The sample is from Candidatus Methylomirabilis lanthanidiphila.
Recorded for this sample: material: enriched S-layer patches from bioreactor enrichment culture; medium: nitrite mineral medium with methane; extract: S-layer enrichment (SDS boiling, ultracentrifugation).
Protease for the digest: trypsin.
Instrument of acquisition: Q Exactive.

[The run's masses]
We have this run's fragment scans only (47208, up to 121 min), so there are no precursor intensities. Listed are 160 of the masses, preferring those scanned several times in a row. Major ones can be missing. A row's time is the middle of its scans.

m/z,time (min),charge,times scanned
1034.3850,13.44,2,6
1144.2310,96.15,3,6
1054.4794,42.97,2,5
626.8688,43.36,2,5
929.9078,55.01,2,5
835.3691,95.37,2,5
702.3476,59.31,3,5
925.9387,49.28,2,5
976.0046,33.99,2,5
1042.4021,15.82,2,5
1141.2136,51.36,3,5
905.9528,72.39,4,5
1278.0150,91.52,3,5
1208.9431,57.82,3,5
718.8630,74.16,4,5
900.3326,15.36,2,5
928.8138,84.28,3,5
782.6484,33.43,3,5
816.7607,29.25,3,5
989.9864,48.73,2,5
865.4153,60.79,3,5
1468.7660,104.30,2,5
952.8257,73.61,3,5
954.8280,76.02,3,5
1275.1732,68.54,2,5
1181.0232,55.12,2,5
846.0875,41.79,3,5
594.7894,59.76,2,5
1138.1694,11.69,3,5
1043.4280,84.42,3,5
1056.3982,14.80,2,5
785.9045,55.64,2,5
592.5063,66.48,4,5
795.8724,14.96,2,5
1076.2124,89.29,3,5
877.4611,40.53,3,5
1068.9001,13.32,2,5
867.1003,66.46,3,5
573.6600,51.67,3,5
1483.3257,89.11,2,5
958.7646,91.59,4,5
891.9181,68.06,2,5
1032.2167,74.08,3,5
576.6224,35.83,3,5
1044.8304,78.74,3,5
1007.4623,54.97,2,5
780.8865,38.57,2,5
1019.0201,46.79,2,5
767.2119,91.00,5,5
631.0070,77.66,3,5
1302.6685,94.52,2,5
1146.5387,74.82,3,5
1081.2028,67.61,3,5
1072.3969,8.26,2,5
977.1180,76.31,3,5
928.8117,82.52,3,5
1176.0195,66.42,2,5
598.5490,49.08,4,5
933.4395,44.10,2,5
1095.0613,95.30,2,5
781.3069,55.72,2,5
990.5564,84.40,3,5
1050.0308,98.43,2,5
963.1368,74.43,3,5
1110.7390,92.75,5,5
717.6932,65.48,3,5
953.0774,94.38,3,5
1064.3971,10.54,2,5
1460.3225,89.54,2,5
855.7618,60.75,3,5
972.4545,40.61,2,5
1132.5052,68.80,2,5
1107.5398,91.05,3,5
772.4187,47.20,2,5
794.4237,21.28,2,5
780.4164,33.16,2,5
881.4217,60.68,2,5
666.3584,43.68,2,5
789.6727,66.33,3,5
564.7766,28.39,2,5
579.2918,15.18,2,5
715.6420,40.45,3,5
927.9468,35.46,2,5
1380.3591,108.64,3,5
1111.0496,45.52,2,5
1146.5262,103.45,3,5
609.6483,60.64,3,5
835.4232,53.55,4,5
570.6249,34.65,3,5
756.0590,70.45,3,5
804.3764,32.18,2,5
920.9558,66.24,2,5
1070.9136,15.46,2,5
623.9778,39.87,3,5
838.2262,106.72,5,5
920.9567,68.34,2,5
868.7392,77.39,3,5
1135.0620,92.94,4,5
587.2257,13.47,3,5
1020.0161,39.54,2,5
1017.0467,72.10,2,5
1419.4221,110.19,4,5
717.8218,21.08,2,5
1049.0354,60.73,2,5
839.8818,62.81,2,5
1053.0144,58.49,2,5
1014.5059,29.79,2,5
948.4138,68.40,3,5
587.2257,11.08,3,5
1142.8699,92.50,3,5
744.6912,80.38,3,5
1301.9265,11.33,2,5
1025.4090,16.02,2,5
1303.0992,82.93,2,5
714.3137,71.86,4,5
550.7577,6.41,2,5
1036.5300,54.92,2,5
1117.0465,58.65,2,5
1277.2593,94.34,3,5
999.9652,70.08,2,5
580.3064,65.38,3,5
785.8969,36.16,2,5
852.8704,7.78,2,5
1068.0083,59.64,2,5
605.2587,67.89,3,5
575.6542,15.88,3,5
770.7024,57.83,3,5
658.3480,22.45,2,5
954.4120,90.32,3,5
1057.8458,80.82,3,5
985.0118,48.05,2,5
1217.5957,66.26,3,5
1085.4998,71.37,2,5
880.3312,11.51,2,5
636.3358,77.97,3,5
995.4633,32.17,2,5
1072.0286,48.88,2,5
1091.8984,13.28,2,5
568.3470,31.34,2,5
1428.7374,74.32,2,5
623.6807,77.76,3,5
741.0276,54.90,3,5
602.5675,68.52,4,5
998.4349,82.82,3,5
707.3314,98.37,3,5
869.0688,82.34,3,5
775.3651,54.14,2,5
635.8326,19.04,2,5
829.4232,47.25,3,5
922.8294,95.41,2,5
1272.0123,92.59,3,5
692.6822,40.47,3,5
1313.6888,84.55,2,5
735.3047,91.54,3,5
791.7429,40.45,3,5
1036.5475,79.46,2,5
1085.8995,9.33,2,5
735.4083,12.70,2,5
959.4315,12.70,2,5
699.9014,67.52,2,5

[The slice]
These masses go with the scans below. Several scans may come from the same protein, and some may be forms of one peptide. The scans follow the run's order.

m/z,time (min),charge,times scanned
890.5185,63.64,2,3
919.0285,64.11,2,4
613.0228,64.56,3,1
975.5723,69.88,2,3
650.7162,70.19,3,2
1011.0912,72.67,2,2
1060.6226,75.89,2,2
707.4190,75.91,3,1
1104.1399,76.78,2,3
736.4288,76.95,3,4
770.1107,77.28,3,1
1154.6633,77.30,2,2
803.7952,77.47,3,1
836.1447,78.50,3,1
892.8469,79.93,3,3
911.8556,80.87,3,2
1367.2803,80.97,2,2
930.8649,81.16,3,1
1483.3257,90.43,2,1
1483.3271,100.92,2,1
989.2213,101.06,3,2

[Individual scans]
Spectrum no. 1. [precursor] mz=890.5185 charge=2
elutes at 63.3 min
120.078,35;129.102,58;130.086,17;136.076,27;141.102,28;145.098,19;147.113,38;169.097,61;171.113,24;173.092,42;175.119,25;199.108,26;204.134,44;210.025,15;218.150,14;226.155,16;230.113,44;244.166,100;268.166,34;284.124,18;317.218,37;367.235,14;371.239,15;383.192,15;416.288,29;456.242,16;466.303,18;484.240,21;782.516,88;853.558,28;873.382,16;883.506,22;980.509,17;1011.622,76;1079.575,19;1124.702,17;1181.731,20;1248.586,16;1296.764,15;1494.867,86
First choice: TALPTDGIGTAPGLVVIGK - confident
Protein: IPTL-CTERM protein sorting domain-containing protein (MELA_00855, A0A564ZIL9)
Ions assigned: [(782.52, "y8"), (1494.87, "y16"), (1011.62, "y11"), (169.10, "internal AP"), (129.10, "y1-H2O"), (230.11, "internal GTA"), (204.13, "y2"), (173.09, "b2"), (147.11, "y1"), (317.22, "y3"), (268.17, "b3-H2O"), (416.29, "y4"), (853.56, "y9"), (141.10, "internal AP-CO"), (199.11, "internal PT"), (171.11, "internal GI"), (484.24, "internal PTDGI"), (1181.73, "y13"), (145.10, "a2"), (466.30, "internal PGLVV"), (130.09, "y1-NH3"), (1124.70, "y12"), (980.51, "b11-H2O"), (1296.76, "y14"), (367.24, "internal PGLV")]

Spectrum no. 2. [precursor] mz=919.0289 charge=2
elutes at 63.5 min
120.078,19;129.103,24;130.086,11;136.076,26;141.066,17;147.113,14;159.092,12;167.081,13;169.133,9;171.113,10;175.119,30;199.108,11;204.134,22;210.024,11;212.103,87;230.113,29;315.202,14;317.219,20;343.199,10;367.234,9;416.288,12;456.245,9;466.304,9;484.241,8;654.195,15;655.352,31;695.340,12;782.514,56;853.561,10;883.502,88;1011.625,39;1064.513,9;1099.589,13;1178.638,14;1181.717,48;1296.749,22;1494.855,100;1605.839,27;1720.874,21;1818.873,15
Relative to scan 1, this peptide measures about 57.02 Da heavier. Shared peaks include scan 1's y2, y3, y4, y8, y11, y13, y14 and y16. Shifted by that mass: scan 1's b2 to 230.11 (b3 here).
First choice: GTALPTDGIGTAPGLVVIGK - confident
Protein: IPTL-CTERM protein sorting domain-containing protein (MELA_00855, A0A564ZIL9)
Ions assigned: [(1494.86, "y16"), (212.10, "b3-H2O"), (782.51, "y8"), (1181.72, "y13"), (1011.63, "y11"), (230.11, "b3"), (129.10, "y1-H2O"), (204.13, "y2"), (1296.75, "y14"), (317.22, "y3"), (141.07, "b2-H2O"), (147.11, "y1"), (315.20, "a4"), (695.34, "b8-H2O"), (416.29, "y4"), (130.09, "y1-NH3"), (199.11, "internal PT"), (171.11, "internal GI"), (343.20, "b4"), (466.30, "internal PGLVV"), (367.23, "internal PGLV"), (484.24, "internal PTDGI")]

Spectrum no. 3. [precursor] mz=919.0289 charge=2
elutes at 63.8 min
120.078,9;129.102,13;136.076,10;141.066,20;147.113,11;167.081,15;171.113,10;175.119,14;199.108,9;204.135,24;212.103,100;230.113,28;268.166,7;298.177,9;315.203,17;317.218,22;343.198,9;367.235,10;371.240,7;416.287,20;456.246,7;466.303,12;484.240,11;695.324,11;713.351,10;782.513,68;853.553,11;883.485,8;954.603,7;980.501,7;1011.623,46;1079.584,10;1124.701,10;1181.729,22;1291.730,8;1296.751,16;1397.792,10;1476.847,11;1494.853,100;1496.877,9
Same precursor as scan 2 and at about the same time. The peaks in common include scan 2's y2, y3, y4, y8, y11, y13, y14 and y16.
First choice: GTALPTDGIGTAPGLVVIGK - confident
Protein: IPTL-CTERM protein sorting domain-containing protein (MELA_00855, A0A564ZIL9)
Ions assigned: [(1494.85, "y16"), (212.10, "b3-H2O"), (782.51, "y8"), (1011.62, "y11"), (230.11, "b3"), (204.14, "y2"), (317.22, "y3"), (1181.73, "y13"), (141.07, "b2-H2O"), (416.29, "y4"), (315.20, "a4"), (1296.75, "y14"), (129.10, "y1-H2O"), (466.30, "internal PGLVV"), (853.55, "y9"), (484.24, "internal PTDGI"), (147.11, "y1"), (1476.85, "y16-H2O"), (367.24, "internal PGLV"), (713.35, "b8"), (171.11, "internal GI"), (1124.70, "y12"), (1397.79, "y15"), (343.20, "b4"), (199.11, "internal PT"), (954.60, "y10"), (268.17, "internal PGL")]

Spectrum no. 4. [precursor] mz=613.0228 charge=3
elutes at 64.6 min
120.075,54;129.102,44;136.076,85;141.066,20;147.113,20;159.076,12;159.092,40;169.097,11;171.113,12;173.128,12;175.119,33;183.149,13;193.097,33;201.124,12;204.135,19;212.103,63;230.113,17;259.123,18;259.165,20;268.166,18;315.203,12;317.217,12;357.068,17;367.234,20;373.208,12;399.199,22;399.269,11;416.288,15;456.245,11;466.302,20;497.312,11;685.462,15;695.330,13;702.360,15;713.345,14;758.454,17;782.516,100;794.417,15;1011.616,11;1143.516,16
The same neutral mass as scan 2, in a different charge state. Shared peaks include scan 2's b3, y1, y2, y3, y4, y8 and y11.
First choice: GTALPTDGIGTAPGLVVIGK - confident
Protein: IPTL-CTERM protein sorting domain-containing protein (MELA_00855, A0A564ZIL9)
Ions assigned: [(782.52, "y8"), (212.10, "b3-H2O"), (129.10, "y1-H2O"), (466.30, "internal PGLVV"), (141.07, "b2-H2O"), (147.11, "y1"), (367.23, "internal PGLV"), (204.14, "y2"), (268.17, "internal PGL"), (230.11, "b3"), (416.29, "y4"), (685.46, "y7"), (713.35, "b8"), (695.33, "b8-H2O"), (159.08, "b2"), (317.22, "y3"), (1011.62, "y11"), (497.31, "y11-H2O²⁺")]

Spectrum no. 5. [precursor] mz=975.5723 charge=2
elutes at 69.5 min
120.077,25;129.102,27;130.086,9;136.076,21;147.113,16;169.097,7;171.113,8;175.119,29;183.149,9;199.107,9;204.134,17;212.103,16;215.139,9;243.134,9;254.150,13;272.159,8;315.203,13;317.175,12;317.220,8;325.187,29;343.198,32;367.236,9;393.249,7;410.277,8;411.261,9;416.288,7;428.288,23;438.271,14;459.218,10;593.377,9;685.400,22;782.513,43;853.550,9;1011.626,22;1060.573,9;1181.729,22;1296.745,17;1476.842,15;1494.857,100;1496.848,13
Compared with scan 4, the neutral mass is about 113.08 Da heavier. The peaks in common include scan 4's y1, y2, y3, y4, y8 and y11. Shifted by that mass: scan 4's b2 to 272.16 (b3 here), b3 to 343.20 (b4 here).
First choice: LGTALPTDGIGTAPGLVVIGK - confident
Protein: IPTL-CTERM protein sorting domain-containing protein (MELA_00855, A0A564ZIL9)
Ions assigned: [(1494.86, "y16"), (782.51, "y8"), (343.20, "b4"), (325.19, "b4-H2O"), (129.10, "y1-H2O"), (1011.63, "y11"), (1181.73, "y13"), (204.13, "y2"), (1296.75, "y14"), (147.11, "y1"), (1476.84, "y16-H2O"), (438.27, "b5-H2O"), (315.20, "a4"), (254.15, "b3-H2O"), (130.09, "y1-NH3"), (367.24, "internal PGLV"), (199.11, "internal PT"), (853.55, "y9"), (317.22, "y3"), (171.11, "b2"), (272.16, "b3"), (169.10, "internal AP"), (416.29, "y4")]

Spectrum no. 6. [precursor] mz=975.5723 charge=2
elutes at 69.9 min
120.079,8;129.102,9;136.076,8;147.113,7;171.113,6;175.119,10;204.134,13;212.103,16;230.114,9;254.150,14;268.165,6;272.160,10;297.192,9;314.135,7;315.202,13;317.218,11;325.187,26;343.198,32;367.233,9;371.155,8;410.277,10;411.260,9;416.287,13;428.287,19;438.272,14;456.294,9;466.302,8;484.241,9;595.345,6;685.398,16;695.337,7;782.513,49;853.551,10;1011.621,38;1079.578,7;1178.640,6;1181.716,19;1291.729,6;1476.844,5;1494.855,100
The same precursor as scan 5 and at about the same time. Shared peaks include that scan's y2, y3, y4, y8, y9, y11, y13 and y16.
First choice: LGTALPTDGIGTAPGLVVIGK - confident
Protein: IPTL-CTERM protein sorting domain-containing protein (MELA_00855, A0A564ZIL9)
Ions assigned: [(1494.86, "y16"), (782.51, "y8"), (1011.62, "y11"), (343.20, "b4"), (325.19, "b4-H2O"), (1181.72, "y13"), (212.10, "internal GTA-H2O"), (254.15, "b3-H2O"), (438.27, "b5-H2O"), (315.20, "a4"), (204.13, "y2"), (416.29, "y4"), (317.22, "y3"), (853.55, "y9"), (272.16, "b3"), (230.11, "internal GTA"), (129.10, "y1-H2O"), (367.23, "internal PGLV"), (484.24, "internal PTDGI"), (371.16, "internal PTDG"), (466.30, "internal PGLVV"), (147.11, "y1"), (314.14, "internal PTD"), (1079.58, "b12-H2O"), (171.11, "b2"), (268.17, "internal PGL"), (1476.84, "y16-H2O")]

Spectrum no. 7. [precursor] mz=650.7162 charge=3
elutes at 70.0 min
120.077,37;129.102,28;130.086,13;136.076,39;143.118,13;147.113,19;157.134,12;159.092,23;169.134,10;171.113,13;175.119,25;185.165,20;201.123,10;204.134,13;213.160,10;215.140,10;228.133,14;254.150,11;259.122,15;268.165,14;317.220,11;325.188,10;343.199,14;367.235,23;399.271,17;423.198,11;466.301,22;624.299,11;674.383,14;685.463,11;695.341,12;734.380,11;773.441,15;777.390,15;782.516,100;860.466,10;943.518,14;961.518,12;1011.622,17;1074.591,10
The same neutral mass as scan 5, at another charge and at about the same time. Shared peaks include scan 5's b2, b4, y1, y2, y3, y8 and y11.
First choice: LGTALPTDGIGTAPGLVVIGK - probable
Protein: IPTL-CTERM protein sorting domain-containing protein (MELA_00855, A0A564ZIL9)
Ions assigned: [(782.52, "y8"), (129.10, "y1-H2O"), (367.24, "internal PGLV"), (466.30, "internal PGLVV"), (147.11, "y1"), (1011.62, "y11"), (228.13, "internal GIG"), (268.17, "internal PGL"), (343.20, "b4"), (204.13, "y2"), (143.12, "a2"), (130.09, "y1-NH3"), (171.11, "b2"), (685.46, "y7"), (254.15, "b3-H2O"), (317.22, "y3"), (325.19, "b4-H2O")]

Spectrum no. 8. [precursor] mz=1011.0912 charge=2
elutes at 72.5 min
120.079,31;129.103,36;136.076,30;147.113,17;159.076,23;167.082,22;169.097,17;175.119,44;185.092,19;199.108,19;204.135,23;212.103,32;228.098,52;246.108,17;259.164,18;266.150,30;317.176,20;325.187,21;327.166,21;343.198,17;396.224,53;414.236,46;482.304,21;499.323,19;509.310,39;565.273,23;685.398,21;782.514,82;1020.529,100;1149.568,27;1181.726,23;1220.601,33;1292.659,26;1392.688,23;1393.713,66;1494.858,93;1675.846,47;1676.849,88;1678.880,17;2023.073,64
Compared with scan 5, this peptide measures about 71.04 Da heavier. Shared peaks include that scan's y1, y2, y8, y13 and y16. Shifted by that mass: scan 5's b3 to 343.20 (b4 here), b4 to 414.24 (b5 here).
First choice: ALGTALPTDGIGTAPGLVVIGK - probable
Protein: IPTL-CTERM protein sorting domain-containing protein (MELA_00855, A0A564ZIL9)
Ions assigned: [(1494.86, "y16"), (782.51, "y8"), (396.22, "b5-H2O"), (414.24, "b5"), (509.31, "b6-H2O"), (129.10, "y1-H2O"), (204.14, "y2"), (1181.73, "y13"), (325.19, "b4-H2O"), (327.17, "internal GTAP"), (343.20, "b4"), (147.11, "y1")]

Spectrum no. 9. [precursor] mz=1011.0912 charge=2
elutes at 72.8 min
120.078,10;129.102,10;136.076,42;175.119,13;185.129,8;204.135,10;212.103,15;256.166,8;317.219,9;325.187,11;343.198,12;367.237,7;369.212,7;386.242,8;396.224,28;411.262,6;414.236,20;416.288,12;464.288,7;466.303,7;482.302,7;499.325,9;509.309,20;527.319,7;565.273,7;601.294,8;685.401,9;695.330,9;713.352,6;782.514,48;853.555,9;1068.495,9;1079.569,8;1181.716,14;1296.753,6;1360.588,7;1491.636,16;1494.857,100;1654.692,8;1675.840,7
The same precursor as scan 8 and at about the same time. Recurring here: scan 8's b4, b5, y2, y8, y13 and y16.
First choice: ALGTALPTDGIGTAPGLVVIGK - confident
Protein: IPTL-CTERM protein sorting domain-containing protein (MELA_00855, A0A564ZIL9)
Ions assigned: [(1494.86, "y16"), (782.51, "y8"), (396.22, "b5-H2O"), (509.31, "b6-H2O"), (414.24, "b5"), (1181.72, "y13"), (416.29, "y4"), (343.20, "b4"), (325.19, "b4-H2O"), (129.10, "y1-H2O"), (204.14, "y2"), (853.56, "y9"), (499.33, "a6"), (317.22, "y3"), (185.13, "b2"), (386.24, "a5"), (527.32, "b6"), (367.24, "internal PGLV"), (466.30, "internal PGLVV"), (1296.75, "y14")]

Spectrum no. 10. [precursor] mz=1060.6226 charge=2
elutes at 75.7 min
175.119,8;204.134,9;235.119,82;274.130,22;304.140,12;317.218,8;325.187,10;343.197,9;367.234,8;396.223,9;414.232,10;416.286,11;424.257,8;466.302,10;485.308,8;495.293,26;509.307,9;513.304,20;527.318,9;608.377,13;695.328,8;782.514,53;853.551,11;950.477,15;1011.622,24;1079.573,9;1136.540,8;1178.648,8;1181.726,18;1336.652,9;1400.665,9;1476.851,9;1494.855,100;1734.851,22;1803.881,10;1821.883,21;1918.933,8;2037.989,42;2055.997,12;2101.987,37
Compared with scan 8, the neutral mass is about 99.06 Da heavier. Recurring here: that scan's y2, y8, y13 and y16. Moved by the same mass: scan 8's b5 to 513.30 (b6 here).
First choice: VALGTALPTDGIGTAPGLVVIGK - probable
Protein: IPTL-CTERM protein sorting domain-containing protein (MELA_00855, A0A564ZIL9)
Ions assigned: [(1494.86, "y16"), (782.51, "y8"), (495.29, "b6-H2O"), (1011.62, "y11"), (513.30, "b6"), (1181.73, "y13"), (608.38, "b7-H2O"), (416.29, "y4"), (853.55, "y9"), (466.30, "internal PGLVV"), (1476.85, "y16-H2O"), (343.20, "internal ALGT"), (204.13, "y2"), (317.22, "y3"), (367.23, "internal PGLV"), (424.26, "b5-H2O"), (485.31, "a6")]

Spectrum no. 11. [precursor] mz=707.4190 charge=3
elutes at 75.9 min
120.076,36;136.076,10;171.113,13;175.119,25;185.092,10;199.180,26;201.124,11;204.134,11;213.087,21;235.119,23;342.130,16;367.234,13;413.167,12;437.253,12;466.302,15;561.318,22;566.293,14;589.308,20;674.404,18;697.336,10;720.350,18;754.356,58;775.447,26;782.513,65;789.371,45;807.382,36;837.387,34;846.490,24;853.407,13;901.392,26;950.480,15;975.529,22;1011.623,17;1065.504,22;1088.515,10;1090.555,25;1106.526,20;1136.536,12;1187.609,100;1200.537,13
The same neutral mass as scan 10, in a different charge state and at about the same time. The peaks in common include that scan's y2, y8 and y11.
First choice: VALGTALPTDGIGTAPGLVVIGK - possible
Protein: IPTL-CTERM protein sorting domain-containing protein (MELA_00855, A0A564ZIL9), if the peptide is right
Ions assigned: [(782.51, "y8"), (1011.62, "y11"), (171.11, "b2"), (204.13, "y2")]

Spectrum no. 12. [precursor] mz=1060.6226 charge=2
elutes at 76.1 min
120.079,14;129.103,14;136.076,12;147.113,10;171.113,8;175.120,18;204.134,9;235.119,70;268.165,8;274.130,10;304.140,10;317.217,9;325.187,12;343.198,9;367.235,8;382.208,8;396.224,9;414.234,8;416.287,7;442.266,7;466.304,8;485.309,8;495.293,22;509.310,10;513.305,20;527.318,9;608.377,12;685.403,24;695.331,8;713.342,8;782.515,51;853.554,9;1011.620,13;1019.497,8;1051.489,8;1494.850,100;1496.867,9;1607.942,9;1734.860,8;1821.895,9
Same precursor as scan 10 and at about the same time. Shared peaks include scan 10's b6, y2, y3, y4, y8, y9, y11 and y16.
First choice: VALGTALPTDGIGTAPGLVVIGK - confident
Protein: IPTL-CTERM protein sorting domain-containing protein (MELA_00855, A0A564ZIL9)
Ions assigned: [(1494.85, "y16"), (782.52, "y8"), (495.29, "b6-H2O"), (513.31, "b6"), (129.10, "y1-H2O"), (1011.62, "y11"), (608.38, "b7-H2O"), (147.11, "y1"), (853.55, "y9"), (1607.94, "y17"), (317.22, "y3"), (204.13, "y2"), (343.20, "internal ALGT"), (466.30, "internal PGLVV"), (485.31, "a6"), (268.17, "internal PGL"), (171.11, "b2"), (367.24, "internal PGLV"), (416.29, "y4"), (442.27, "b5")]

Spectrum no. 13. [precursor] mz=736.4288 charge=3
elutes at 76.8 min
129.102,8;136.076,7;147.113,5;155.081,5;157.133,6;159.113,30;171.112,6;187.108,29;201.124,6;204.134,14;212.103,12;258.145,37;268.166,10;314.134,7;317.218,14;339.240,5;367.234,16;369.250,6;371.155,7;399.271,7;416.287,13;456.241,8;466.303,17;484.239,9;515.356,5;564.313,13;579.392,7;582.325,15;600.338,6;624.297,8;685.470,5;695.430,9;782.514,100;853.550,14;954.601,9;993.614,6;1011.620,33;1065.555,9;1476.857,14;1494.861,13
Relative to scan 10, the neutral mass is about 87.03 Da heavier. Recurring here: that scan's y2, y3, y4, y8, y9, y11 and y16. Shifted by that mass: scan 10's b6 to 600.34 (b7 here).
First choice: SVALGTALPTDGIGTAPGLVVIGK - confident
Protein: IPTL-CTERM protein sorting domain-containing protein (MELA_00855, A0A564ZIL9)
Ions assigned: [(782.51, "y8"), (258.15, "b3"), (1011.62, "y11"), (159.11, "y3²⁺"), (187.11, "b2"), (466.30, "internal PGLVV"), (367.23, "internal PGLV"), (582.33, "b7-H2O"), (204.13, "y2"), (853.55, "y9"), (317.22, "y3"), (416.29, "y4"), (1494.86, "y16"), (268.17, "internal PGL"), (484.24, "internal PTDGI"), (1065.56, "b12-H2O"), (954.60, "y10"), (129.10, "y1-H2O"), (371.16, "internal PTDG"), (314.13, "internal PTD"), (993.61, "y11-H2O"), (600.34, "b7"), (171.11, "internal VA"), (369.25, "internal GLVV"), (155.08, "internal PG"), (515.36, "y5"), (147.11, "y1")]

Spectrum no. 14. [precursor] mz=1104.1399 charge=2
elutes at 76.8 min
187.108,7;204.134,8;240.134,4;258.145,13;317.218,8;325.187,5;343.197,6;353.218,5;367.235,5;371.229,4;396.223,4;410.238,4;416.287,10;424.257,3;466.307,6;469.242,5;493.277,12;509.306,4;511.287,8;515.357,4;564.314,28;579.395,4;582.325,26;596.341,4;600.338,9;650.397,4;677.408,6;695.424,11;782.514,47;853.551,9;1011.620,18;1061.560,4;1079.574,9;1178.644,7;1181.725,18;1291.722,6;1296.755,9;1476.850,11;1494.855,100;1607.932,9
The same neutral mass as scan 13, in a different charge state and at about the same time. The peaks in common include that scan's y2, y3, y4, y5, y8, y9, y11 and y16.
First choice: SVALGTALPTDGIGTAPGLVVIGK - confident
Protein: IPTL-CTERM protein sorting domain-containing protein (MELA_00855, A0A564ZIL9)
Ions assigned: [(1494.86, "y16"), (782.51, "y8"), (582.33, "b7-H2O"), (1181.73, "y13"), (1011.62, "y11"), (258.15, "b3"), (1476.85, "y16-H2O"), (416.29, "y4"), (853.55, "y9"), (1296.76, "y14"), (600.34, "b7"), (1607.93, "y17"), (317.22, "y3"), (511.29, "b6-H2O"), (204.13, "y2"), (1178.64, "b13-H2O"), (187.11, "b2"), (343.20, "internal ALGT"), (353.22, "b4-H2O"), (367.24, "internal PGLV"), (410.24, "b5-H2O"), (240.13, "b3-H2O"), (515.36, "y5"), (371.23, "b4")]

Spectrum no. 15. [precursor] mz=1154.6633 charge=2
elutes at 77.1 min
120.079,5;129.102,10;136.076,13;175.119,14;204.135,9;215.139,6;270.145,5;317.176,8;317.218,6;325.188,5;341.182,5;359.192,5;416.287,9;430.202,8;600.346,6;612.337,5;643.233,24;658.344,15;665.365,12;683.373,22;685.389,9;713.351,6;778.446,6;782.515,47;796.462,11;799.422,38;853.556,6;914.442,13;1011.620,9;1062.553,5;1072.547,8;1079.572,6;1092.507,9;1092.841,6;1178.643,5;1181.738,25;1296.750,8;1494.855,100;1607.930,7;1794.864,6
Compared with scan 14, the neutral mass is about 101.05 Da heavier. Shared peaks include scan 14's y4, y8, y9, y11, y13, y14, y16 and y17. Moved by the same mass: that scan's b3 to 359.19 (b4 here).
First choice: TSVALGTALPTDGIGTAPGLVVIGK - probable
Protein: IPTL-CTERM protein sorting domain-containing protein (MELA_00855, A0A564ZIL9)
Ions assigned: [(1494.86, "y16"), (782.52, "y8"), (1181.74, "y13"), (683.37, "b8-H2O"), (796.46, "b9-H2O"), (129.10, "y1-H2O"), (416.29, "y4"), (1011.62, "y11"), (204.14, "y2"), (1296.75, "y14"), (1607.93, "y17"), (853.56, "y9"), (317.22, "y3"), (359.19, "b4"), (341.18, "b4-H2O"), (612.34, "b7-H2O"), (270.15, "b3-H2O")]

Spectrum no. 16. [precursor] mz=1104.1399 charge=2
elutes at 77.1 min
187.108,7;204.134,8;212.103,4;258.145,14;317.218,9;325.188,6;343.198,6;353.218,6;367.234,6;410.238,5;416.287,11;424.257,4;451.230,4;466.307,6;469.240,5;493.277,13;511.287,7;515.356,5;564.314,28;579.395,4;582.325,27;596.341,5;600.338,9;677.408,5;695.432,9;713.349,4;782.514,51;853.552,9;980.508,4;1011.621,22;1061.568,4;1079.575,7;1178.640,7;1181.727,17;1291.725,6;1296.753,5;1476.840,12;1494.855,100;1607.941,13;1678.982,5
Same precursor as scan 14 and at about the same time. Shared peaks include that scan's y5, y8, y9, y11, y13, y14, y16 and y17.
First choice: SVALGTALPTDGIGTAPGLVVIGK - confident
Protein: IPTL-CTERM protein sorting domain-containing protein (MELA_00855, A0A564ZIL9)
Ions assigned: [(1494.86, "y16"), (782.51, "y8"), (582.33, "b7-H2O"), (1011.62, "y11"), (1181.73, "y13"), (258.15, "b3"), (1607.94, "y17"), (1476.84, "y16-H2O"), (416.29, "y4"), (600.34, "b7"), (853.55, "y9"), (317.22, "y3"), (204.13, "y2"), (1178.64, "b13-H2O"), (511.29, "b6-H2O"), (187.11, "b2"), (343.20, "internal ALGT"), (367.23, "internal PGLV"), (353.22, "b4-H2O"), (1678.98, "y18"), (410.24, "b5-H2O"), (515.36, "y5"), (1296.75, "y14")]

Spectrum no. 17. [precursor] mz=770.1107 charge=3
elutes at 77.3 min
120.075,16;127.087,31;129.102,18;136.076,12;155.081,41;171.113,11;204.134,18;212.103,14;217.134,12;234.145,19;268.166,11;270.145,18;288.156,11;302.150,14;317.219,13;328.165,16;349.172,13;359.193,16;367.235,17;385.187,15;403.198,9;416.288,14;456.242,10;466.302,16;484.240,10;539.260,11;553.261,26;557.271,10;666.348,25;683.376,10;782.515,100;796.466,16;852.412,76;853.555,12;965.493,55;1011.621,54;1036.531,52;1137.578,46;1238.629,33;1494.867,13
Same neutral mass as scan 15, in a different charge state and at about the same time. The peaks in common include that scan's b4, y2, y3, y4, y8, y9, y11 and y16.
First choice: TSVALGTALPTDGIGTAPGLVVIGK - probable
Protein: IPTL-CTERM protein sorting domain-containing protein (MELA_00855, A0A564ZIL9)
Ions assigned: [(782.52, "y8"), (1011.62, "y11"), (204.13, "y2"), (270.15, "b3-H2O"), (129.10, "y1-H2O"), (367.24, "internal PGLV"), (359.19, "b4"), (466.30, "internal PGLVV"), (416.29, "y4"), (1494.87, "y16"), (317.22, "y3"), (853.56, "y9"), (268.17, "internal PGL"), (288.16, "b3"), (484.24, "internal PTDGI"), (683.38, "b8-H2O")]

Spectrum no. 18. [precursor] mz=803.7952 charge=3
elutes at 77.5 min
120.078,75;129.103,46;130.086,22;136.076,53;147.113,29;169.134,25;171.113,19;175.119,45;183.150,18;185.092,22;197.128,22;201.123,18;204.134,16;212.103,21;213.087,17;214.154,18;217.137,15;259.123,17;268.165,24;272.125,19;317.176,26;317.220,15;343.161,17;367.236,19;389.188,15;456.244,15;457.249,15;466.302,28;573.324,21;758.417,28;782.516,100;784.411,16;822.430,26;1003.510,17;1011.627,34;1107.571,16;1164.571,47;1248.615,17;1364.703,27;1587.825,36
Relative to scan 15, this peptide measures about 101.05 Da heavier. Recurring here: that scan's y2, y3, y8 and y11.
First choice: TTSVALGTALPTDGIGTAPGLVVIGK - possible
Protein: IPTL-CTERM protein sorting domain-containing protein (MELA_00855, A0A564ZIL9), if the peptide is right
Ions assigned: [(782.52, "y8"), (129.10, "y1-H2O"), (1011.63, "y11"), (147.11, "y1"), (466.30, "internal PGLVV"), (268.17, "internal PGL"), (130.09, "y1-NH3"), (185.09, "b2-H2O"), (573.32, "b6"), (367.24, "internal PGLV"), (272.13, "b3-H2O"), (343.16, "internal DGIG"), (204.13, "y2"), (784.41, "b9-H2O"), (317.22, "y3")]

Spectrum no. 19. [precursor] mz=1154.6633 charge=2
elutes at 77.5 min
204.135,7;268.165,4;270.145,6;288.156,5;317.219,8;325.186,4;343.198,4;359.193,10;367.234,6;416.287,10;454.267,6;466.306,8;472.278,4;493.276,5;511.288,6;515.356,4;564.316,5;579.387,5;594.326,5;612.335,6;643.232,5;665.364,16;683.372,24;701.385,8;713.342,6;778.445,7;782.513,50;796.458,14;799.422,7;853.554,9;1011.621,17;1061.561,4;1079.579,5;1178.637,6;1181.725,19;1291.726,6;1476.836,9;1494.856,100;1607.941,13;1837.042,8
The same precursor as scan 15 and at about the same time. Recurring here: scan 15's y3, y4, y8, y9, y11, y13, y16 and y17.
First choice: TSVALGTALPTDGIGTAPGLVVIGK - confident
Protein: IPTL-CTERM protein sorting domain-containing protein (MELA_00855, A0A564ZIL9)
Ions assigned: [(1494.86, "y16"), (782.51, "y8"), (683.37, "b8-H2O"), (1181.73, "y13"), (1011.62, "y11"), (796.46, "b9-H2O"), (1607.94, "y17"), (416.29, "y4"), (359.19, "b4"), (853.55, "y9"), (1476.84, "y16-H2O"), (317.22, "y3"), (1837.04, "y20"), (466.31, "internal PGLVV"), (701.39, "b8"), (204.14, "y2"), (270.15, "b3-H2O"), (612.34, "b7-H2O"), (511.29, "b6-H2O"), (367.23, "internal PGLV"), (454.27, "b5-H2O"), (579.39, "internal PGLVVI"), (288.16, "b3"), (472.28, "b5"), (515.36, "y5"), (268.17, "internal PGL"), (343.20, "internal ALGT")]

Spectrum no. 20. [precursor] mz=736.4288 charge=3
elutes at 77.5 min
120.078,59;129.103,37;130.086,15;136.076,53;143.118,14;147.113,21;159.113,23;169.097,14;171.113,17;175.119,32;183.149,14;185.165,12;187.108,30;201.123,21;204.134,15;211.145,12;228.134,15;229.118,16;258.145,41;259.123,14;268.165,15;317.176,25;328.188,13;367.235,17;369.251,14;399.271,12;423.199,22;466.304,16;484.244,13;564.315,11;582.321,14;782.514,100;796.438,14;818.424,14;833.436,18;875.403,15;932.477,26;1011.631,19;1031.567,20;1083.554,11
The same precursor as scan 13. Shared peaks include that scan's b2, b3, y1, y2, y3²⁺ and y8.
First choice: SVALGTALPTDGIGTAPGLVVIGK - probable
Protein: IPTL-CTERM protein sorting domain-containing protein (MELA_00855, A0A564ZIL9)
Ions assigned: [(782.51, "y8"), (258.15, "b3"), (129.10, "y1-H2O"), (187.11, "b2"), (159.11, "y3²⁺"), (147.11, "y1"), (367.24, "internal PGLV"), (466.30, "internal PGLVV"), (268.17, "internal PGL"), (204.13, "y2"), (130.09, "y1-NH3"), (228.13, "internal GIG"), (369.25, "internal GLVV"), (169.10, "b2-H2O"), (582.32, "b7-H2O"), (484.24, "internal PTDGI")]

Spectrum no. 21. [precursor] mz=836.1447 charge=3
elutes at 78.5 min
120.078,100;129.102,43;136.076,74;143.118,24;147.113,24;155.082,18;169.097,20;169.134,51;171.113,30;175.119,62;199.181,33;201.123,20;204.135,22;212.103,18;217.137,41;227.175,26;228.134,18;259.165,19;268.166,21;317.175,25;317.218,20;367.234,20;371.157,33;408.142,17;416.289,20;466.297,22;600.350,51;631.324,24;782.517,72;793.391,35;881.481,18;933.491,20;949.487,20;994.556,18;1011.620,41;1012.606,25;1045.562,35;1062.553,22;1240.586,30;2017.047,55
Relative to scan 15, the neutral mass is about 198.10 Da heavier. The peaks in common include that scan's y2, y3, y4, y8 and y11.
First choice: PTTSVALGTALPTDGIGTAPGLVVIGK - possible
Protein: IPTL-CTERM protein sorting domain-containing protein (MELA_00855, A0A564ZIL9), if the peptide is right
Ions assigned: [(782.52, "y8"), (129.10, "y1-H2O"), (1011.62, "y11"), (371.16, "internal PTDG"), (171.11, "a2"), (147.11, "y1"), (204.14, "y2"), (268.17, "internal PGL"), (367.23, "internal PGLV"), (416.29, "y4"), (317.22, "y3"), (881.48, "b10-H2O"), (228.13, "internal GIG"), (994.56, "b11-H2O")]

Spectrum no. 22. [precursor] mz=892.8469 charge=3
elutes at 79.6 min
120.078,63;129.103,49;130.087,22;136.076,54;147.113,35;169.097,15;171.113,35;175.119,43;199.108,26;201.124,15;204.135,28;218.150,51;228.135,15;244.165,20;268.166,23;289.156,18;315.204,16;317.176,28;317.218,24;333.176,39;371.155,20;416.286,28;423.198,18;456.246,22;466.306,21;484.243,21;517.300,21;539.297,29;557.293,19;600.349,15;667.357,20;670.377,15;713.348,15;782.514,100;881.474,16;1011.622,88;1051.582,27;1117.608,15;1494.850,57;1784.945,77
Compared with scan 15, this peptide measures about 368.21 Da heavier. Shared peaks include scan 15's y2, y3, y4, y8, y11 and y16.
First choice: VAPTTSVALGTALPTDGIGTAPGLVVIGK - probable
Protein: IPTL-CTERM protein sorting domain-containing protein (MELA_00855, A0A564ZIL9)
Ions assigned: [(782.51, "y8"), (1011.62, "y11"), (1494.85, "y16"), (129.10, "y1-H2O"), (147.11, "y1"), (171.11, "b2"), (416.29, "y4"), (204.14, "y2"), (1051.58, "b12-H2O"), (317.22, "y3"), (268.17, "b3"), (130.09, "y1-NH3"), (484.24, "internal PTDGI"), (466.31, "internal PGLVV"), (371.16, "internal PTDG"), (557.29, "b6"), (228.14, "internal GIG")]

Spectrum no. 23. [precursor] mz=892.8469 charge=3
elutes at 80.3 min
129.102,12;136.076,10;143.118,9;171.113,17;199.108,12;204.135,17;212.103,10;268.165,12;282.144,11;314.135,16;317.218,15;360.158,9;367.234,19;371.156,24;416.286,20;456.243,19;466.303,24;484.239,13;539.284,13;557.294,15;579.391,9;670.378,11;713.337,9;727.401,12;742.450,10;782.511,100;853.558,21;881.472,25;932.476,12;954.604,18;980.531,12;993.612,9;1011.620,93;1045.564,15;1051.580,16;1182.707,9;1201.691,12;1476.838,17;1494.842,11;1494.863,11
Same precursor as scan 22. Recurring here: that scan's b3, b6, y2, y3, y4, y8, y11 and y16.
First choice: VAPTTSVALGTALPTDGIGTAPGLVVIGK - probable
Protein: IPTL-CTERM protein sorting domain-containing protein (MELA_00855, A0A564ZIL9)
Ions assigned: [(782.51, "y8"), (1011.62, "y11"), (371.16, "internal PTDG"), (466.30, "internal PGLVV"), (853.56, "y9"), (416.29, "y4"), (367.23, "internal PGLV"), (954.60, "y10"), (204.14, "y2"), (1476.84, "y16-H2O"), (171.11, "b2"), (314.14, "internal PTD"), (1051.58, "b12-H2O"), (557.29, "b6"), (317.22, "y3"), (484.24, "internal PTDGI"), (539.28, "b6-H2O"), (129.10, "y1-H2O"), (980.53, "b11-H2O"), (727.40, "b8"), (268.17, "b3"), (199.11, "internal PT"), (1494.86, "y16"), (143.12, "a2"), (579.39, "internal PGLVVI"), (993.61, "y11-H2O")]

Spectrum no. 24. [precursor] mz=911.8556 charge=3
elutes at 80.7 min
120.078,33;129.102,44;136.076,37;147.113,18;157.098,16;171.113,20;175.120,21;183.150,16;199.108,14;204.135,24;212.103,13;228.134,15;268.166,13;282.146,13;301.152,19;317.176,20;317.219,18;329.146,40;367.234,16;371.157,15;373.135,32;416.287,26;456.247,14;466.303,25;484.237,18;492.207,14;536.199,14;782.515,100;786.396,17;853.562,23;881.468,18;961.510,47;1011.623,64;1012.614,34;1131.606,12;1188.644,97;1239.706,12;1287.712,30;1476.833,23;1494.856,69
Against scan 22, the neutral mass is about 57.03 Da heavier. Shared peaks include scan 22's y1, y2, y3, y4, y8, y11 and y16. Shifted by that mass: scan 22's b2 to 228.13 (b3 here).
First choice: GVAPTTSVALGTALPTDGIGTAPGLVVIGK - probable
Protein: IPTL-CTERM protein sorting domain-containing protein (MELA_00855, A0A564ZIL9)
Ions assigned: [(782.52, "y8"), (1494.86, "y16"), (1011.62, "y11"), (129.10, "a2"), (416.29, "y4"), (466.30, "internal PGLVV"), (204.14, "y2"), (1476.83, "y16-H2O"), (171.11, "internal VA"), (317.22, "y3"), (147.11, "y1"), (367.23, "internal PGLV"), (157.10, "b2"), (228.13, "b3"), (371.16, "internal PTDG"), (199.11, "internal PT"), (268.17, "internal VAP"), (1239.71, "b14")]

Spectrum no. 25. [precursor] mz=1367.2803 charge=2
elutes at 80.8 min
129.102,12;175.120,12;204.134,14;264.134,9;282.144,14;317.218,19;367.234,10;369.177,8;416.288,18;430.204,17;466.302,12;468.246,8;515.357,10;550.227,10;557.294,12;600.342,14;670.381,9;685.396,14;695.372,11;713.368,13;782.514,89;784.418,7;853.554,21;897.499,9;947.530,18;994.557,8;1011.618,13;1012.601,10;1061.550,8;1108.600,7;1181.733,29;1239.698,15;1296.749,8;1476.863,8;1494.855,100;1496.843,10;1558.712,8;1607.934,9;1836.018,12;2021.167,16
The same neutral mass as scan 24, at another charge and at about the same time. Shared peaks include scan 24's b14, y2, y3, y4, y8, y11 and y16.
First choice: GVAPTTSVALGTALPTDGIGTAPGLVVIGK - probable
Protein: IPTL-CTERM protein sorting domain-containing protein (MELA_00855, A0A564ZIL9)
Ions assigned: [(1494.86, "y16"), (782.51, "y8"), (1181.73, "y13"), (853.55, "y9"), (317.22, "y3"), (416.29, "y4"), (2021.17, "y22"), (1239.70, "b14"), (204.13, "y2"), (1011.62, "y11"), (557.29, "internal PTTSVA"), (129.10, "a2"), (466.30, "internal PGLVV"), (695.37, "b8-H2O"), (367.23, "internal PGLV"), (515.36, "y5"), (1607.93, "y17"), (897.50, "b10"), (1476.86, "y16-H2O"), (1296.75, "y14"), (784.42, "b9"), (1108.60, "b13-H2O")]

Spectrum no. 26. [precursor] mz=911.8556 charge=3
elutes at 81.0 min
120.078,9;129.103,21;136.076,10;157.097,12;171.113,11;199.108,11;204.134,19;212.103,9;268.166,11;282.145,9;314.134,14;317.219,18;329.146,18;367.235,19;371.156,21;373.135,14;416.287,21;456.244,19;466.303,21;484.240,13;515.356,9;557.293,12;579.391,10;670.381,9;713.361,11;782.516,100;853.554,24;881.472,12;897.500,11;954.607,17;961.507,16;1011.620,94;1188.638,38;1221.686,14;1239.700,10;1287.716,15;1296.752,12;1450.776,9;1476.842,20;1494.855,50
Same precursor as scan 24 and at about the same time. Shared peaks include scan 24's b2, b14, y2, y3, y4, y8, y11 and y16.
First choice: GVAPTTSVALGTALPTDGIGTAPGLVVIGK - probable
Protein: IPTL-CTERM protein sorting domain-containing protein (MELA_00855, A0A564ZIL9)
Ions assigned: [(782.52, "y8"), (1011.62, "y11"), (1494.86, "y16"), (853.55, "y9"), (129.10, "a2"), (466.30, "internal PGLVV"), (371.16, "internal PTDG"), (416.29, "y4"), (1476.84, "y16-H2O"), (204.13, "y2"), (367.24, "internal PGLV"), (317.22, "y3"), (954.61, "y10"), (314.13, "internal PTD"), (1221.69, "b14-H2O"), (484.24, "internal PTDGI"), (1296.75, "y14"), (557.29, "internal PTTSVA"), (157.10, "b2"), (268.17, "internal VAP"), (897.50, "b10"), (199.11, "internal PT"), (171.11, "internal VA"), (1239.70, "b14"), (579.39, "internal PGLVVI"), (515.36, "y5")]

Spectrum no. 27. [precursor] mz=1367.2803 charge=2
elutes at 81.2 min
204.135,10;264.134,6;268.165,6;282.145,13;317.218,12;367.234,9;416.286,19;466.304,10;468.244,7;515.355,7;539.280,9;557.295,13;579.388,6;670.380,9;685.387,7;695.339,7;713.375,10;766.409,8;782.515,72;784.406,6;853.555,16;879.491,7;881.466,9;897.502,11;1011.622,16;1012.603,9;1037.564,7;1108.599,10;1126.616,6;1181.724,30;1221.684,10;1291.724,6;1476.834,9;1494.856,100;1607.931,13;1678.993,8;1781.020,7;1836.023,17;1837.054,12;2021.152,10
Same precursor as scan 25 and at about the same time. Shared peaks include scan 25's y5, y8, y9, y11, y13, y16, y17 and y22.
First choice: GVAPTTSVALGTALPTDGIGTAPGLVVIGK - probable
Protein: IPTL-CTERM protein sorting domain-containing protein (MELA_00855, A0A564ZIL9)
Ions assigned: [(1494.86, "y16"), (782.52, "y8"), (1181.72, "y13"), (416.29, "y4"), (1011.62, "y11"), (853.56, "y9"), (557.30, "internal PTTSVA"), (1607.93, "y17"), (317.22, "y3"), (1837.05, "y20"), (897.50, "b10"), (2021.15, "y22"), (466.30, "internal PGLVV"), (204.14, "y2"), (713.38, "b8"), (1108.60, "b13-H2O"), (1221.68, "b14-H2O"), (367.23, "internal PGLV"), (1476.83, "y16-H2O"), (1678.99, "y18"), (766.41, "b9-H2O"), (879.49, "b10-H2O"), (1037.56, "b12-H2O"), (685.39, "a8"), (515.36, "y5"), (784.41, "b9"), (268.17, "internal VAP"), (1126.62, "b13"), (579.39, "internal PGLVVI")]

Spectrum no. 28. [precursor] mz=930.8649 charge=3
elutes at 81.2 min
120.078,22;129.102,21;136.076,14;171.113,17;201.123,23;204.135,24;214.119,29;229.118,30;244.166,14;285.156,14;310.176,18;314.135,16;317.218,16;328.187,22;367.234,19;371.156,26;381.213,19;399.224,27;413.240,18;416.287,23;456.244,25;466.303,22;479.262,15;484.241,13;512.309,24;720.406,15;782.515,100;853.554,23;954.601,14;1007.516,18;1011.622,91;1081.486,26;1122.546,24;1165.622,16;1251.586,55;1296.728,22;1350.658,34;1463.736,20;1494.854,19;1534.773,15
Compared with scan 25, the neutral mass is about 57.03 Da heavier. The peaks in common include that scan's y2, y3, y4, y8, y9, y11 and y16. Moved by the same mass: that scan's b14 to 1296.73 (b15 here).
First choice: GGVAPTTSVALGTALPTDGIGTAPGLVVIGK - probable
Protein: IPTL-CTERM protein sorting domain-containing protein (MELA_00855, A0A564ZIL9)
Ions assigned: [(782.52, "y8"), (1011.62, "y11"), (214.12, "b3"), (371.16, "internal PTDG"), (204.14, "y2"), (853.55, "y9"), (416.29, "y4"), (466.30, "internal PGLVV"), (1296.73, "b15"), (129.10, "y1-H2O"), (1494.85, "y16"), (367.23, "internal PGLV"), (317.22, "y3"), (314.14, "internal PTD"), (1165.62, "b14-H2O"), (954.60, "y10"), (285.16, "b4"), (484.24, "internal PTDGI")]

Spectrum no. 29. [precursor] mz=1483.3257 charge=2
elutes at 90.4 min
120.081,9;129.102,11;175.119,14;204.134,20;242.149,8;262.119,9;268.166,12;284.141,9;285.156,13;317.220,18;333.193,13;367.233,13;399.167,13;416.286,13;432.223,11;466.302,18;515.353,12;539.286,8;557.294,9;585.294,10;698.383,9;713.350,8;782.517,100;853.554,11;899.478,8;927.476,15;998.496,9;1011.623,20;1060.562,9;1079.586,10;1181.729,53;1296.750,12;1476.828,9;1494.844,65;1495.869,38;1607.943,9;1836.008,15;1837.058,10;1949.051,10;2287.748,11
First choice: FGGVAPTTS(+27.99)VALGTALPTDGIGTAPGLVVIGK - unlikely or FGGVAPT(+27.99)TSVALGTALPTDGIGTAPGLVVIGK - unlikely or FGGVAPTT(+27.99)SVALGTALPTDGIGTAPGLVVIGK - unlikely
The doubt is over which residue is modified.
Protein: IPTL-CTERM protein sorting domain-containing protein (MELA_00855, A0A564ZIL9), if the peptide is right
Ions assigned, assuming the first: [(782.52, "y8"), (1494.84, "y16"), (1181.73, "y13"), (1011.62, "y11"), (204.13, "y2"), (466.30, "internal PGLVV"), (317.22, "y3"), (285.16, "internal GGVA"), (416.29, "y4"), (367.23, "internal PGLV"), (1296.75, "y14"), (268.17, "internal VAP"), (515.35, "y5"), (129.10, "y1-H2O"), (853.55, "y9"), (432.22, "b5"), (1837.06, "y20"), (120.08, "immonium F"), (1607.94, "y17"), (262.12, "b3"), (998.50, "b11-H2O"), (1476.83, "y16-H2O"), (242.15, "internal ALG")]

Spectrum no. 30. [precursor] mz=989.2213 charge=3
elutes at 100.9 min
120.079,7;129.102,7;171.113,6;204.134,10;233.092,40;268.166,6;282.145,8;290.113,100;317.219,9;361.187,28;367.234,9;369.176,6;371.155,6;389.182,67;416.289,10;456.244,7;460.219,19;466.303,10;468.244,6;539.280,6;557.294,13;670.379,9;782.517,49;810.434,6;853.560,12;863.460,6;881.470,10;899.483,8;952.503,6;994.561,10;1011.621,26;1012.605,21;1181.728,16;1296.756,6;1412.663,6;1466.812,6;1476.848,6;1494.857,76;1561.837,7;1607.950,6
First choice: (+27.99)-FGGVAPTTSVALGTALPTDGIGTAPGLVVIGK - possible
Protein: IPTL-CTERM protein sorting domain-containing protein (MELA_00855, A0A564ZIL9), if the peptide is right
Ions assigned: [(290.11, "b3"), (1494.86, "y16"), (389.18, "b4"), (782.52, "y8"), (233.09, "b2"), (361.19, "a4"), (1011.62, "y11"), (460.22, "b5"), (1181.73, "y13"), (557.29, "internal PTTSVA"), (853.56, "y9"), (416.29, "y4"), (204.13, "y2"), (466.30, "internal PGLVV"), (317.22, "y3"), (367.23, "internal PGLV"), (120.08, "immonium F"), (129.10, "y1-H2O"), (171.11, "internal VA"), (371.16, "internal PTDG"), (1607.95, "y17"), (268.17, "internal VAP"), (1296.76, "y14"), (1476.85, "y16-H2O")]

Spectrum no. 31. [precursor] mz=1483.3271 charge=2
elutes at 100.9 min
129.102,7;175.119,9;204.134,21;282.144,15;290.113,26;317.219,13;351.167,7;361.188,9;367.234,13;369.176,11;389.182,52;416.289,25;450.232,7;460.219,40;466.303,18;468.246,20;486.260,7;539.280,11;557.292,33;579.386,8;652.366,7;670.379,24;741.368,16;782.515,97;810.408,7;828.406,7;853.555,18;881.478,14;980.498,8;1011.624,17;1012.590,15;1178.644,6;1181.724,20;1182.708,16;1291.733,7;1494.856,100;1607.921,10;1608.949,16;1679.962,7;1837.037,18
First choice: (+27.99)-FGGVAPTTSVALGTALPTDGIGTAPGLVVIGK - possible
Protein: IPTL-CTERM protein sorting domain-containing protein (MELA_00855, A0A564ZIL9), if the peptide is right
Ions assigned: [(1494.86, "y16"), (782.52, "y8"), (389.18, "b4"), (460.22, "b5"), (557.29, "internal PTTSVA"), (290.11, "b3"), (416.29, "y4"), (204.13, "y2"), (1181.72, "y13"), (1837.04, "y20"), (466.30, "internal PGLVV"), (853.56, "y9"), (1011.62, "y11"), (367.23, "internal PGLV"), (317.22, "y3"), (1607.92, "y17"), (361.19, "a4"), (579.39, "internal PGLVVI"), (129.10, "y1-H2O")]

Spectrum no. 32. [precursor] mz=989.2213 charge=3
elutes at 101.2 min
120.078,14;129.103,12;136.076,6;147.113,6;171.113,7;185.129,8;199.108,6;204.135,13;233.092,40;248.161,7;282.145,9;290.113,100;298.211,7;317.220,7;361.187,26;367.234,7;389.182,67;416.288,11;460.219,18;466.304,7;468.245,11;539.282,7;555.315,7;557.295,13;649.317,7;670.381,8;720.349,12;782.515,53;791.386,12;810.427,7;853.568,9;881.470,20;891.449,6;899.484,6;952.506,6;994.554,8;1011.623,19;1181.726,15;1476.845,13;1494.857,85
First choice: (+27.99)-FGGVAPTTSVALGTALPTDGIGTAPGLVVIGK - possible
Protein: IPTL-CTERM protein sorting domain-containing protein (MELA_00855, A0A564ZIL9), if the peptide is right
Ions assigned: [(290.11, "b3"), (1494.86, "y16"), (389.18, "b4"), (782.52, "y8"), (233.09, "b2"), (361.19, "a4"), (1011.62, "y11"), (460.22, "b5"), (1181.73, "y13"), (557.30, "internal PTTSVA"), (1476.85, "y16-H2O"), (204.14, "y2"), (129.10, "y1-H2O"), (416.29, "y4"), (185.13, "internal AL"), (317.22, "y3"), (466.30, "internal PGLVV"), (367.23, "internal PGLV"), (171.11, "internal VA"), (199.11, "internal PT"), (147.11, "y1")]

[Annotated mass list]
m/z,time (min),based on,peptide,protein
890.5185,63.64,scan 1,TALPTDGIGTAPGLVVIGK,IPTL-CTERM protein sorting domain-containing protein (A0A564ZIL9)
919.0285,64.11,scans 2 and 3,GTALPTDGIGTAPGLVVIGK,IPTL-CTERM protein sorting domain-containing protein (A0A564ZIL9)
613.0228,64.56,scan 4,GTALPTDGIGTAPGLVVIGK,IPTL-CTERM protein sorting domain-containing protein (A0A564ZIL9)
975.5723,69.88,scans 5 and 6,LGTALPTDGIGTAPGLVVIGK,IPTL-CTERM protein sorting domain-containing protein (A0A564ZIL9)
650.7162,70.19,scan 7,LGTALPTDGIGTAPGLVVIGK,IPTL-CTERM protein sorting domain-containing protein (A0A564ZIL9)
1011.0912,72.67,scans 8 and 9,ALGTALPTDGIGTAPGLVVIGK,IPTL-CTERM protein sorting domain-containing protein (A0A564ZIL9)
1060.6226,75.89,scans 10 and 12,VALGTALPTDGIGTAPGLVVIGK,IPTL-CTERM protein sorting domain-containing protein (A0A564ZIL9)
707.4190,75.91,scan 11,VALGTALPTDGIGTAPGLVVIGK (uncertain),"IPTL-CTERM protein sorting domain-containing protein (A0A564ZIL9), if the peptide is right"
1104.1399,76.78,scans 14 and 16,SVALGTALPTDGIGTAPGLVVIGK,IPTL-CTERM protein sorting domain-containing protein (A0A564ZIL9)
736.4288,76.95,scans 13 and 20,SVALGTALPTDGIGTAPGLVVIGK,IPTL-CTERM protein sorting domain-containing protein (A0A564ZIL9)
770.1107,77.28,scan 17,TSVALGTALPTDGIGTAPGLVVIGK,IPTL-CTERM protein sorting domain-containing protein (A0A564ZIL9)
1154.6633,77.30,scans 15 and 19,TSVALGTALPTDGIGTAPGLVVIGK,IPTL-CTERM protein sorting domain-containing protein (A0A564ZIL9)
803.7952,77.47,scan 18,TTSVALGTALPTDGIGTAPGLVVIGK (uncertain),"IPTL-CTERM protein sorting domain-containing protein (A0A564ZIL9), if the peptide is right"
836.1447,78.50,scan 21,PTTSVALGTALPTDGIGTAPGLVVIGK (uncertain),"IPTL-CTERM protein sorting domain-containing protein (A0A564ZIL9), if the peptide is right"
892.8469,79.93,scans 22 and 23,VAPTTSVALGTALPTDGIGTAPGLVVIGK,IPTL-CTERM protein sorting domain-containing protein (A0A564ZIL9)
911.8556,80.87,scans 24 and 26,GVAPTTSVALGTALPTDGIGTAPGLVVIGK,IPTL-CTERM protein sorting domain-containing protein (A0A564ZIL9)
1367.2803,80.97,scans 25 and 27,GVAPTTSVALGTALPTDGIGTAPGLVVIGK,IPTL-CTERM protein sorting domain-containing protein (A0A564ZIL9)
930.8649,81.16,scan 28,GGVAPTTSVALGTALPTDGIGTAPGLVVIGK,IPTL-CTERM protein sorting domain-containing protein (A0A564ZIL9)
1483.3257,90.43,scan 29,FGGVAPTTS(+27.99)VALGTALPTDGIGTAPGLVVIGK (only a guess),"IPTL-CTERM protein sorting domain-containing protein (A0A564ZIL9), if the peptide is right"
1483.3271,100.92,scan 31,(+27.99)-FGGVAPTTSVALGTALPTDGIGTAPGLVVIGK (only a guess),"IPTL-CTERM protein sorting domain-containing protein (A0A564ZIL9), if the peptide is right"
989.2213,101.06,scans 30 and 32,(+27.99)-FGGVAPTTSVALGTALPTDGIGTAPGLVVIGK (only a guess),"IPTL-CTERM protein sorting domain-containing protein (A0A564ZIL9), if the peptide is right"

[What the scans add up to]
- Scans 1, 2, 3, 4, 5, 6, 7, 8, 9, 10, 12, 13, 14, 15, 16, 17, 19, 20, 22, 23, 24, 25, 26, 27 and 28: 10 peptides of IPTL-CTERM protein sorting domain-containing protein (MELA_00855, A0A564ZIL9). These scans cover residues 175-205 of its 316 residues. Scans 11, 18, 21, 29, 30, 31 and 32 may belong here too.